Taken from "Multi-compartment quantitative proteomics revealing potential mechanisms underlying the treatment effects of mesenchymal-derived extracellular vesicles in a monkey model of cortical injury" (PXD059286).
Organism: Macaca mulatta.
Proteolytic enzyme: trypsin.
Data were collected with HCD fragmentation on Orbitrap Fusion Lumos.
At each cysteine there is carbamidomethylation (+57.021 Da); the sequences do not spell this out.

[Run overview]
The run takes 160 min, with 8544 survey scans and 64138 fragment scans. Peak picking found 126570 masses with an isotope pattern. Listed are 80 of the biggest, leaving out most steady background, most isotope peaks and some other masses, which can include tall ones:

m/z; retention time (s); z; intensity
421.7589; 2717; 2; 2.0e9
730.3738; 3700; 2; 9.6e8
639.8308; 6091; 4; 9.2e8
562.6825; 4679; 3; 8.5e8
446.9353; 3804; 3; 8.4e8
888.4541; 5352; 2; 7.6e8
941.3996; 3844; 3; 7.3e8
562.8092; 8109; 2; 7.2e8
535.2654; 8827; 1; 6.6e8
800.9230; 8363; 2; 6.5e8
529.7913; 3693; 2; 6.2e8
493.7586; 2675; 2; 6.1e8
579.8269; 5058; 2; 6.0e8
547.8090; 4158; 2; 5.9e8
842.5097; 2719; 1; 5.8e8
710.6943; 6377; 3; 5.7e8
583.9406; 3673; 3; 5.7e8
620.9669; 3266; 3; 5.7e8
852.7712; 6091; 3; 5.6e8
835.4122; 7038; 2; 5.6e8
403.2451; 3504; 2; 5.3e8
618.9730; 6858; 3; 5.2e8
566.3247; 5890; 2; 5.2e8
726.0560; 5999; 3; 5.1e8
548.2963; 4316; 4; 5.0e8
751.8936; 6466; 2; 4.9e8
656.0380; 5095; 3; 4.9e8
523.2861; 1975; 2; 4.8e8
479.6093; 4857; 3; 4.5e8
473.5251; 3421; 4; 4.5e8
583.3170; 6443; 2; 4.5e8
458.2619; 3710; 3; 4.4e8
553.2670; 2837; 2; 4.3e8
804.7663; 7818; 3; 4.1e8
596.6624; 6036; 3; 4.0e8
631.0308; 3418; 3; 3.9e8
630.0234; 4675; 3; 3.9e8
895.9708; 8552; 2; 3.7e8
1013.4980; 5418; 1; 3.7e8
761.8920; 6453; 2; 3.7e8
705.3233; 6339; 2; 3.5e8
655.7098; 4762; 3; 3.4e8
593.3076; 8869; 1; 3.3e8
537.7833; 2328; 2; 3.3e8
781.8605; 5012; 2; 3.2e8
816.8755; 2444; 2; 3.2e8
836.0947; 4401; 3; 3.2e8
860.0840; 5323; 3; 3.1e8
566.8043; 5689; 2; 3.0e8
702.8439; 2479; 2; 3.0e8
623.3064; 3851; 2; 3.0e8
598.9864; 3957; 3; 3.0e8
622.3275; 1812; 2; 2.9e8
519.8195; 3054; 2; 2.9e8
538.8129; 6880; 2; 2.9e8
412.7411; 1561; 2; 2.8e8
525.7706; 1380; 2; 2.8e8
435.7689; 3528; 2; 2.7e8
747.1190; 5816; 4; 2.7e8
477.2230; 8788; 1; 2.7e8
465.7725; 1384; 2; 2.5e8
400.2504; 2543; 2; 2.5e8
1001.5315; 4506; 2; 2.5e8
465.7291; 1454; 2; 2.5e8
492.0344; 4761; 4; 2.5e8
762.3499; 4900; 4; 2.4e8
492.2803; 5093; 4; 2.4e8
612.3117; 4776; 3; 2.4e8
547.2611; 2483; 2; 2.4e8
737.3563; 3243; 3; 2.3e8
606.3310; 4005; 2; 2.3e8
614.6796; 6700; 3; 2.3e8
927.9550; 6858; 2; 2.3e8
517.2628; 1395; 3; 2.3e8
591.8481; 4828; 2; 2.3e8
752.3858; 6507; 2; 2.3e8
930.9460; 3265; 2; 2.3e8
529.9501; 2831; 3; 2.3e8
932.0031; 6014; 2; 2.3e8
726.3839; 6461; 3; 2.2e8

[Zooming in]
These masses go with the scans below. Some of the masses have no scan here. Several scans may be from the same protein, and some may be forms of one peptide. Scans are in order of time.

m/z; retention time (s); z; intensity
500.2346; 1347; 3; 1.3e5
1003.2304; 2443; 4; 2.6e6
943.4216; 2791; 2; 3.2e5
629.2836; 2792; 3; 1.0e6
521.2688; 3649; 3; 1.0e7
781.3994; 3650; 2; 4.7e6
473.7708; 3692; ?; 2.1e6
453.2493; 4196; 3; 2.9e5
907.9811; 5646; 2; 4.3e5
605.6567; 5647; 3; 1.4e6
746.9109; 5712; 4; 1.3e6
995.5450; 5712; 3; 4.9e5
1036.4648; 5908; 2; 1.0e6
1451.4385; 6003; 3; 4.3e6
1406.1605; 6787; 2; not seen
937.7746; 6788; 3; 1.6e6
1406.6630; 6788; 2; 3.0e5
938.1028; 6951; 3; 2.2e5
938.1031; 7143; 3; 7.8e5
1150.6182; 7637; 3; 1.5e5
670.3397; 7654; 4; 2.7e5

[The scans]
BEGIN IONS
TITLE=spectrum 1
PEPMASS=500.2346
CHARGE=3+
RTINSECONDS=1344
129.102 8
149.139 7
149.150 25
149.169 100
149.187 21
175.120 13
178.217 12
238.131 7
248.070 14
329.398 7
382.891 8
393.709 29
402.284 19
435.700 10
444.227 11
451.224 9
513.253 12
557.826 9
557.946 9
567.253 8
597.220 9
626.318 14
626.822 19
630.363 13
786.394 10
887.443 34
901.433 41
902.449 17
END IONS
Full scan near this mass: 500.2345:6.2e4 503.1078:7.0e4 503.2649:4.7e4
Peak assignments:
175.120 → y1+
630.363 → y5+
887.443 → y7+
444.227 → y7++
626.318 → y10++
248.070 → b2+
626.822 → y10++ M+1
Peptide matches:
1. SCNLHPCPETKR, 0.90

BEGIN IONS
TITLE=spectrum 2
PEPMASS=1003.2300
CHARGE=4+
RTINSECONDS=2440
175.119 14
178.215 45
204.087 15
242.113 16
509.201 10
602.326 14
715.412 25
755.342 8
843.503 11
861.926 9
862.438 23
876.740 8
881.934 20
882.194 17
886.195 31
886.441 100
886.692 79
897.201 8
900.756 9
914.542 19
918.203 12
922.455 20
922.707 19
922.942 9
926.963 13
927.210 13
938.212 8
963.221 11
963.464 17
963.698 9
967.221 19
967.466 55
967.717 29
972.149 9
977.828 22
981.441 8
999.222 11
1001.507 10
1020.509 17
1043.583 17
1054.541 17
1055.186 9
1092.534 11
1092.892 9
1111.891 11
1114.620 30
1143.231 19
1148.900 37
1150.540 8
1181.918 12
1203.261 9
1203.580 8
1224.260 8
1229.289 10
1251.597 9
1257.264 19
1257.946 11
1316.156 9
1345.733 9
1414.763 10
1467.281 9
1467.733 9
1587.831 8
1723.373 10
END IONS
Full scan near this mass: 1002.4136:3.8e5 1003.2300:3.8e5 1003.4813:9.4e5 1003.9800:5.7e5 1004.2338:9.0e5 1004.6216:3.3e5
Peak assignments: nothing assigned
Peptide matches: no peptide assigned

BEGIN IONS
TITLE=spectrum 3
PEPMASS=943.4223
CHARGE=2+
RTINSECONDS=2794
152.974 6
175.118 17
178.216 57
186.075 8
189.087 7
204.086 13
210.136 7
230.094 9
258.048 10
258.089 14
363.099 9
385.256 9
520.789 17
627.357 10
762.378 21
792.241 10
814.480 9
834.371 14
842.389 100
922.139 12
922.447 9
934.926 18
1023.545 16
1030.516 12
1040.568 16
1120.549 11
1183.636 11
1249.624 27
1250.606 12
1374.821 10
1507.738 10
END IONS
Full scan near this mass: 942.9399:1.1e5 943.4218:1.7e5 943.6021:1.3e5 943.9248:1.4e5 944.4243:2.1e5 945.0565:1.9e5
Peak assignments:
175.118 → y1+
385.256 → y3+
814.480 → y6+
1040.568 → y8+
520.789 → y8++
762.378 → y12++
842.389 → y13++
363.099 → b3+
1023.545 → y8-NH3+
1249.624 → y10-NH3+
934.926 → prec-NH3++
230.094 → internal CP-CO
258.089 → internal CP
Peptide matches:
1. SDCPCPEPELCRPIR, 0.90

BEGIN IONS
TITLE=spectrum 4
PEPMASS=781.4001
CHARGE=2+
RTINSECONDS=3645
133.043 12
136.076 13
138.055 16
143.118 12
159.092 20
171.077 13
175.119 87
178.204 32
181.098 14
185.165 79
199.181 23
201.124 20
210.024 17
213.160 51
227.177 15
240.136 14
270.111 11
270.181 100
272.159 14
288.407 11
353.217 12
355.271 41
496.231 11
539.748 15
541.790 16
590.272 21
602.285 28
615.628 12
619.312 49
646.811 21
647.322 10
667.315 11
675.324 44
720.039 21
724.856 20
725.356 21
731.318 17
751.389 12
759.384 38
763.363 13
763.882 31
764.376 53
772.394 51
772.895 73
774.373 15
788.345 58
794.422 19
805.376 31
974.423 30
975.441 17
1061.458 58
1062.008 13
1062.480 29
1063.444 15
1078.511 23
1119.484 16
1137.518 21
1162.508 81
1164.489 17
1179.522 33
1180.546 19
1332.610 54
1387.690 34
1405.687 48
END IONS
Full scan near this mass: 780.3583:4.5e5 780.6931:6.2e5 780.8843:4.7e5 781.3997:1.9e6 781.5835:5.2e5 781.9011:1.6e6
Peak assignments:
175.119 → y1+
619.312 → y5+
805.376 → y7+
496.231 → y8++
539.748 → y9++
1179.522 → y10+
590.272 → y10++
646.811 → y11++
675.324 → y12++
724.856 → y13++
213.160 → b2+
270.181 → b3+
1387.690 → b13+
602.285 → y5-NH3+
731.318 → y6-NH3+
788.345 → y7-NH3+
974.423 → y8-NH3+
1061.458 → y9-NH3+
1162.508 → y10-NH3+
1332.610 → y12-NH3+
185.165 → a2+
772.394 → prec-H2O++
772.895 → prec-NH3++
272.159 → internal GIT
133.043 → immonium C(cam)
159.092 → immonium W
725.356 → y13++ M+1
Peptide matches:
1. LVGITSWGEGCARR, 0.99

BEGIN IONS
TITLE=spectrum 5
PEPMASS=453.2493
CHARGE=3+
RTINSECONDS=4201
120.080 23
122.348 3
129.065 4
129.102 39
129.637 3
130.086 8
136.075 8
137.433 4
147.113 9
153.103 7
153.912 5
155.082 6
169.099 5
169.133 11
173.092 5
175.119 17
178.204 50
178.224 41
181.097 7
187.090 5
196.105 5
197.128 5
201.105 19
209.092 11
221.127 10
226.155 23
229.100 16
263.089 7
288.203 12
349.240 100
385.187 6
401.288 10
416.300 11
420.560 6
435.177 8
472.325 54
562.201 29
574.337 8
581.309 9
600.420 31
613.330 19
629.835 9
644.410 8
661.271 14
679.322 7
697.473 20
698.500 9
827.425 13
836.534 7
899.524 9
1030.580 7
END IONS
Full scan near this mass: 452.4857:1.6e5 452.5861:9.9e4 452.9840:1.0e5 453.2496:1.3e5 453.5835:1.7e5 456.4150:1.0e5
Peak assignments:
175.119 → y1+
288.203 → y2+
401.288 → y3+
472.325 → y4+
600.420 → y5+
697.473 → y6+
349.240 → y6++
899.524 → y8+
1030.580 → y9+
581.309 → y10++
629.835 → y11++
197.128 → b2+
661.271 → b6+
169.133 → a2+
201.105 → internal PM-CO
226.155 → internal PK
229.100 → internal PM
263.089 → internal MM
562.201 → internal PMMSD
Peptide matches:
1. VPMMSDPKAILR, 0.99

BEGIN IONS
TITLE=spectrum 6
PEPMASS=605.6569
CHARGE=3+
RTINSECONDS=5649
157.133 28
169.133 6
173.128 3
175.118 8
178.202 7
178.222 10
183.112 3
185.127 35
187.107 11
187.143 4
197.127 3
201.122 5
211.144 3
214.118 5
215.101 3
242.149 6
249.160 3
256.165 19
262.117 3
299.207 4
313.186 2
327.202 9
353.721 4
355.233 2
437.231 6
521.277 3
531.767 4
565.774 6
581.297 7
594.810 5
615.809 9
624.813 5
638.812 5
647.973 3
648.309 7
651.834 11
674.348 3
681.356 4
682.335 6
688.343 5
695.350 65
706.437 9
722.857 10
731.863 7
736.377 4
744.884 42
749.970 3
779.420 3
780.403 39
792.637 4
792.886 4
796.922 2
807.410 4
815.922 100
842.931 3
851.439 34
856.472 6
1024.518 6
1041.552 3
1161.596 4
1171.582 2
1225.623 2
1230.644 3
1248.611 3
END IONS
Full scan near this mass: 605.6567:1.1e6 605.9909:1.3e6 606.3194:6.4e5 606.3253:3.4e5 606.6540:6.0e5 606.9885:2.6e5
Peak assignments:
175.118 → y1+
706.437 → y5+
353.721 → y5++
1041.552 → y8+
521.277 → y8++
594.810 → y9++
651.834 → y10++
695.350 → y11++
744.884 → y12++
780.403 → y13++
815.922 → y14++
851.439 → y15++
185.127 → b2+
256.165 → b3+
327.202 → b4+
1024.518 → y8-NH3+
1171.582 → y9-NH3+
736.377 → y12-NH3++
807.410 → y14-NH3++
842.931 → y15-NH3++
157.133 → a2+
299.207 → a4+
187.107 → internal VS
214.118 → internal AAA
242.149 → internal AAV
262.117 → internal NF
313.186 → internal AAAV
Peptide matches:
1. LAAAVSNFGYDLYRVR, 0.99

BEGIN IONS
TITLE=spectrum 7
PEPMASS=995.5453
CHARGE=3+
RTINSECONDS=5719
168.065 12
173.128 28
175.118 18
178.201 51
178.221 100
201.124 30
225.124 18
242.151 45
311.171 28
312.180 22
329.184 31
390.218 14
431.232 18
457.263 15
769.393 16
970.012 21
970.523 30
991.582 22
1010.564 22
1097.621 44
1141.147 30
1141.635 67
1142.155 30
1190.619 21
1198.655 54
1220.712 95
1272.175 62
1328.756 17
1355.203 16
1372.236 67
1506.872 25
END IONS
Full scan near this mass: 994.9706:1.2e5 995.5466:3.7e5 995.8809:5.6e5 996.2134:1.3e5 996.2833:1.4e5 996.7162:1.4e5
Peak assignments:
175.118 → y1+
312.180 → y2+
769.393 → y6+
1010.564 → y8+
1220.712 → y10+
1506.872 → y13+
991.582 → y17++
1097.621 → y19++
1141.147 → y20++
1198.655 → y21++
1272.175 → y22++
1372.236 → y24++
242.151 → b2+
329.184 → b3+
225.124 → b2-NH3+
311.171 → b3-H2O+
173.128 → internal SL-CO
201.124 → internal SL
Peptide matches:
1. LQSLFDSPDFSKITGKPIKLTQVEHR, 0.99

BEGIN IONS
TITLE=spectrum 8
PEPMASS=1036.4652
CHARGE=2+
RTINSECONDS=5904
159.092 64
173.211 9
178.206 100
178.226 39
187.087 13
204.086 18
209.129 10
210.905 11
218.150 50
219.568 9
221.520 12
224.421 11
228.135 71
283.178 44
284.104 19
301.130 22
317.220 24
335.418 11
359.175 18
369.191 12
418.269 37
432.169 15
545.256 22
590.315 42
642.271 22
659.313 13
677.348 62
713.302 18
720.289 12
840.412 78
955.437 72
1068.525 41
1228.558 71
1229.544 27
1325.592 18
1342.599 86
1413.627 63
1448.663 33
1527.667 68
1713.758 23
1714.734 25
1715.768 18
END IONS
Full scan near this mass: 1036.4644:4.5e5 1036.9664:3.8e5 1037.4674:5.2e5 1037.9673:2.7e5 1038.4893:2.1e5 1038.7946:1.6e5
Peak assignments:
218.150 → y2+
317.220 → y3+
418.269 → y4+
590.315 → y6+
677.348 → y7+
840.412 → y8+
955.437 → y9+
1068.525 → y10+
1228.558 → y11+
1342.599 → y12+
1413.627 → y13+
1527.667 → y14+
1713.758 → y15+
228.135 → b3+
359.175 → b4+
545.256 → b5+
642.271 → b6-NH3+
713.302 → b7-NH3+
301.130 → internal WN
432.169 → internal MWN
159.092 → immonium W
Peptide matches:
1. GIGMWNANCLDYSGDTVAK, 0.99

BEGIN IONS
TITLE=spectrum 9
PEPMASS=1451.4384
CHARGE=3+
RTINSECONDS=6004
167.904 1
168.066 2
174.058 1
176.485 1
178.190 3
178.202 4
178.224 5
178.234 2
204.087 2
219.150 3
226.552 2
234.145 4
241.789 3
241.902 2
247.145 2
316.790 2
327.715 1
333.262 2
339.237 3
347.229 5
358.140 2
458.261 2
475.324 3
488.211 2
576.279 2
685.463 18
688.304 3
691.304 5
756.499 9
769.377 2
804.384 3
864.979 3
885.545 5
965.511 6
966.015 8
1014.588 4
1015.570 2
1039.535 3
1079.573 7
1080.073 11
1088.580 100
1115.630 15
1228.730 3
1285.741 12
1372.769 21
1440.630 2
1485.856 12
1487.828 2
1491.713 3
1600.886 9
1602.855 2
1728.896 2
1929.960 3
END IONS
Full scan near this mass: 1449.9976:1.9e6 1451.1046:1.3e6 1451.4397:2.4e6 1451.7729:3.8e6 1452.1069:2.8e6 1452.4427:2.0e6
Peak assignments: nothing assigned
Peptide matches: no confident match

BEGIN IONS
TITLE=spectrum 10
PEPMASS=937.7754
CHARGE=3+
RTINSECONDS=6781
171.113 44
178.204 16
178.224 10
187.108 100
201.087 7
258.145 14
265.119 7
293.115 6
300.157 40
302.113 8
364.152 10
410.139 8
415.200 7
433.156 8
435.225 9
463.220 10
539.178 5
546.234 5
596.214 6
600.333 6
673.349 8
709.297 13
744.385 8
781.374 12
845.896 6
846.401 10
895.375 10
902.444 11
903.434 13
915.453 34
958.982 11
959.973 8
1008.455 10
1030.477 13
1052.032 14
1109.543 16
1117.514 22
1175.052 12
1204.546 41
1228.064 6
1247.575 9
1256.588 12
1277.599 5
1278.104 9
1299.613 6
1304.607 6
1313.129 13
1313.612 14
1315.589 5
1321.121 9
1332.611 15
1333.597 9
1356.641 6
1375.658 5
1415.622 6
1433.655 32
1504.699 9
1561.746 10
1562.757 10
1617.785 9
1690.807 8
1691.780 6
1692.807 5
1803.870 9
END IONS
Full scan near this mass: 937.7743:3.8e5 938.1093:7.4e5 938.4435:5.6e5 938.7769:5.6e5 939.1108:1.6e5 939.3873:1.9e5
Peak assignments:
187.108 → y2+
258.145 → y3+
673.349 → y6+
744.385 → y7+
915.453 → y9+
1030.477 → y10+
1117.514 → y11+
1204.546 → y12+
1332.611 → y13+
1433.655 → y14+
1561.746 → y15+
781.374 → y15++
1690.807 → y16+
845.896 → y16++
1803.870 → y17+
902.444 → y17++
958.982 → y18++
1052.032 → y19++
1109.543 → y20++
1175.052 → y21++
1256.588 → y22++
1321.121 → y23++
1356.641 → y24++
171.113 → b2+
300.157 → b3+
463.220 → b4+
709.297 → b6+
895.375 → b7+
1008.455 → b8+
1277.599 → b22++
1313.129 → b23++
1315.589 → y13-NH3+
1415.622 → y14-H2O+
1247.575 → y22-H2O++
1304.607 → b23-NH3++
435.225 → a4+
201.087 → internal AE
265.119 → internal EY-CO
293.115 → internal EY
302.113 → internal DW
364.152 → internal AEY
410.139 → internal YMD
415.200 → internal DWI
433.156 → internal MDW
846.401 → y16++ M+1
1278.104 → b22++ M+1
1562.757 → y15+ M+1
Peptide matches:
1. VAEYMDWILEKTQSSDGNARMQAPA, 0.99

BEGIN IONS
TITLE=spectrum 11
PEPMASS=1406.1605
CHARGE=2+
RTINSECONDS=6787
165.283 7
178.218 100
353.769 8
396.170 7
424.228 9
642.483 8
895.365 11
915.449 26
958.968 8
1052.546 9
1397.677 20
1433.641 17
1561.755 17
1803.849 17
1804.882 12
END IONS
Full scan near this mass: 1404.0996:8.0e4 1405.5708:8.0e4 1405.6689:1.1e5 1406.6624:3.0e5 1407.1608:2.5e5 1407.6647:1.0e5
The same neutral mass as scan 10, in a different charge state and at about the same time. Recurring here: scan 10's b7+, y9+, y14+, y15+, y17+ and y18++.
Peak assignments:
915.449 → y9+
1433.641 → y14+
1561.755 → y15+
1803.849 → y17+
958.968 → y18++
895.365 → b7+
Peptide matches:
1. VAEYMDWILEKTQSSDGNARMQAPA, 0.60
2. something else, 0.40

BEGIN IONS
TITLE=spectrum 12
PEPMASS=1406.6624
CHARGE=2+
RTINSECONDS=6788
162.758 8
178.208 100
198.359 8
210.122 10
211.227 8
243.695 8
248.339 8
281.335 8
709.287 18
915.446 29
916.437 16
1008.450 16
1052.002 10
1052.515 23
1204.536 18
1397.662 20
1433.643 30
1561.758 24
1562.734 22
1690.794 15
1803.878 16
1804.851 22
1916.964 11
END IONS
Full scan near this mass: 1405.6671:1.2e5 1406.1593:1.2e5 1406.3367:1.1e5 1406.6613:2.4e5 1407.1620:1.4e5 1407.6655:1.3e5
Peak assignments:
915.446 → y9+
1204.536 → y12+
1433.643 → y14+
1561.758 → y15+
1690.794 → y16+
1803.878 → y17+
1916.964 → y18+
1052.002 → y19++
709.287 → b6+
1008.450 → b8+
1397.662 → prec-NH3++
Peptide matches:
1. VAEYMDWILEKTQSSDGNARMQAPA at M+1, 0.90

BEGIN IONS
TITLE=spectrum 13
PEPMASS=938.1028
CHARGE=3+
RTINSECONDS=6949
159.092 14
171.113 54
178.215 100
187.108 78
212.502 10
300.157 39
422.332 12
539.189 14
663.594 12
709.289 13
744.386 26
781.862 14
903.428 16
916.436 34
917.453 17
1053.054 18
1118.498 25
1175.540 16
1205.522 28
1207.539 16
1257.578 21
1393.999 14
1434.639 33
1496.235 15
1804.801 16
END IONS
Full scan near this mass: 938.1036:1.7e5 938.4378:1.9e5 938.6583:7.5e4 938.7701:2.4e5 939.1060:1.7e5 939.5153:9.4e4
Compared with scan 10, the neutral mass is about 0.98 Da heavier. The peaks in common include scan 10's b2+, b3+, b6+, y2+ and y7+. Moved by the same mass, divided by the ion's charge: that scan's y9+ to 916.436, y11+ to 1118.498, y12+ to 1205.522, y14+ to 1434.639, y15++ to 781.862.
Peak assignments:
187.108 → y2+
744.386 → y7+
916.436 → y9+
1118.498 → y11+
1205.522 → y12+
1434.639 → y14+
781.862 → y15++
1175.540 → y21++
171.113 → b2+
300.157 → b3+
709.289 → b6+
159.092 → immonium W
Peptide matches:
1. VAEYMDWILEKTQSSDGN(+0.98)ARMQAPA, 0.90

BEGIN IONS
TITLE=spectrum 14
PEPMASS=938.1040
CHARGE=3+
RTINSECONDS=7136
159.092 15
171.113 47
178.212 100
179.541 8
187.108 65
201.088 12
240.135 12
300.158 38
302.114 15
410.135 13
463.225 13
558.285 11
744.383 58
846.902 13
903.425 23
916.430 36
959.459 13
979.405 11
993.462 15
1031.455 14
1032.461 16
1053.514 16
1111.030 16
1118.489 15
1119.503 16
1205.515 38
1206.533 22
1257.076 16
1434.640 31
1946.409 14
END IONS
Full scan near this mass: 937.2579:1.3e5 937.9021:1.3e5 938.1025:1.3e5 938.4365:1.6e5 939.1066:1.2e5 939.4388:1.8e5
The same precursor as scan 13, but 3 min later. The peaks in common include scan 13's b2+, b3+, y2+, y7+, y9+, y11+, y12+ and y14+.
Peak assignments:
187.108 → y2+
744.383 → y7+
916.430 → y9+
1031.455 → y10+
1118.489 → y11+
1205.515 → y12+
1434.640 → y14+
959.459 → y18++
1257.076 → y22++
171.113 → b2+
300.158 → b3+
463.225 → b4+
240.135 → y3-H2O+
201.088 → internal AE
302.114 → internal DW
410.135 → internal YMD
159.092 → immonium W
1032.461 → y10+ M+1
Peptide matches:
1. VAEYMDWILEKTQSSDGN(+0.98)ARMQAPA, 0.90

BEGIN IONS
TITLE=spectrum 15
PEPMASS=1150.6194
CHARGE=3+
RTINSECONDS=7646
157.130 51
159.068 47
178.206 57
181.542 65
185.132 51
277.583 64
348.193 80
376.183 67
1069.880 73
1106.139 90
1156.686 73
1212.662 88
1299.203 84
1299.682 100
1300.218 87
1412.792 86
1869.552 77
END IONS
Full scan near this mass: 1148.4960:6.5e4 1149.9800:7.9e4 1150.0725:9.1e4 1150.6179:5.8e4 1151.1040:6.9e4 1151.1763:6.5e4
Peak assignments:
1156.686 → y11+
1106.139 → y20++
1299.203 → y24++
185.132 → b2+
348.193 → b3+
Peptide matches:
1. ALYYDLISSPDIHGTYKELLGTVTAPQKNLK at M+1, 0.60
2. something else, 0.40

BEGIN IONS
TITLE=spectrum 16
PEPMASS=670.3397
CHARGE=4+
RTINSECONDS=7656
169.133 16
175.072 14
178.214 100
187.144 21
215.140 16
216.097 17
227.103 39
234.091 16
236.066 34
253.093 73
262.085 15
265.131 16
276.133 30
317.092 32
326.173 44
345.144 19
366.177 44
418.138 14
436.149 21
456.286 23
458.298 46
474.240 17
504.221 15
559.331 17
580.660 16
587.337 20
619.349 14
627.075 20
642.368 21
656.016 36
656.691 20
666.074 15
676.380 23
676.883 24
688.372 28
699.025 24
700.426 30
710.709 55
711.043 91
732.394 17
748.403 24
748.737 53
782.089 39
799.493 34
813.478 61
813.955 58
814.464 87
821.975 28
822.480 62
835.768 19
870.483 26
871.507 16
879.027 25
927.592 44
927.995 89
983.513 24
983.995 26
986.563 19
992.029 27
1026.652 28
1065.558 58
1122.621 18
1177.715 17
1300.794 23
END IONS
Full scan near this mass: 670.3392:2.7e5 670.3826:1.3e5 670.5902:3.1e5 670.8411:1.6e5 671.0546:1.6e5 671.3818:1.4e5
Peak assignments:
559.331 → y4+
688.372 → y5+
986.563 → y8+
676.380 → y11++
813.955 → y13++
870.483 → y14++
580.660 → y14+++
927.995 → y15++
992.029 → y16++
1065.558 → y17++
710.709 → y17+++
748.403 → y18+++
782.089 → y19+++
175.072 → b2+
436.149 → b4+
983.513 → y16-NH3++
317.092 → b3-H2O+
418.138 → b4-H2O+
666.074 → prec-NH3++++
366.177 → internal HLD
676.883 → y11++ M+1
711.043 → y17+++ M+1
748.737 → y18+++ M+1
814.464 → y13++ M+1
Peptide matches:
1. SSCTLFQDIFQHLDKAVEQKQR, 0.99

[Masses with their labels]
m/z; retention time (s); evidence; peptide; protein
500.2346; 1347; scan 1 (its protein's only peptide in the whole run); SCNLHPCPETKR; PAPLN (rests on one peptide)
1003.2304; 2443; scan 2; unlabelled; -
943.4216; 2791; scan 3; SDCPCPEPELCRPIR; Di-N-acetylchitobiase (G8F195)
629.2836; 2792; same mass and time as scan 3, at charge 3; SDCPCPEPELCRPIR; Di-N-acetylchitobiase (G8F195)
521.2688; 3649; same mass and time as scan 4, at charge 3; LVGITSWGEGCARR; KLKB1
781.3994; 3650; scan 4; LVGITSWGEGCARR; KLKB1
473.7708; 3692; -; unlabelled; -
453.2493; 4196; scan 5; VPMMSDPKAILR; SERPINF1
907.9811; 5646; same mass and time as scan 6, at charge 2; LAAAVSNFGYDLYRVR; SERPINF1
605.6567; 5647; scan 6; LAAAVSNFGYDLYRVR; SERPINF1
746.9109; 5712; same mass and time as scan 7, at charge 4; LQSLFDSPDFSKITGKPIKLTQVEHR; SERPINF1
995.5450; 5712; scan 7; LQSLFDSPDFSKITGKPIKLTQVEHR; SERPINF1
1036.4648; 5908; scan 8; GIGMWNANCLDYSGDTVAK; Di-N-acetylchitobiase (G8F195)
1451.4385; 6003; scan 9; unlabelled; -
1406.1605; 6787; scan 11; VAEYMDWILEKTQSSDGNARMQAPA (uncertain); KLKB1, if the peptide is right
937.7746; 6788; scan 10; VAEYMDWILEKTQSSDGNARMQAPA; KLKB1
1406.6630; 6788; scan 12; VAEYMDWILEKTQSSDGNARMQAPA at M+1; KLKB1
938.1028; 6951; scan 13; VAEYMDWILEKTQSSDGN(+0.98)ARMQAPA; KLKB1
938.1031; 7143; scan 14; VAEYMDWILEKTQSSDGN(+0.98)ARMQAPA; KLKB1
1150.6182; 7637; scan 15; ALYYDLISSPDIHGTYKELLGTVTAPQKNLK at M+1 (uncertain); SERPINF1, if the peptide is right
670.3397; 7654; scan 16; SSCTLFQDIFQHLDKAVEQKQR; PAPSS2

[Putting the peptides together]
- Scans 3 and 8: 2 peptides of Di-N-acetylchitobiase (EGK_21572, G8F195). These scans cover residues 36-50 and 347-365 of its 382 residues.
- Scans 4, 10, 12, 13 and 14: 2 peptides of Plasma kallikrein (KLKB1, A0A1D5Q7U7). These scans cover residues 592-605 and 614-638 of its 638 residues. Scan 11 may belong here too.
- Scans 5, 6 and 7: 3 peptides of Serpin family F member 1 (SERPINF1, F6ZGR2). These scans cover residues 54-69, 241-252 and 334-359 of its 418 residues. Scan 15 may belong here too.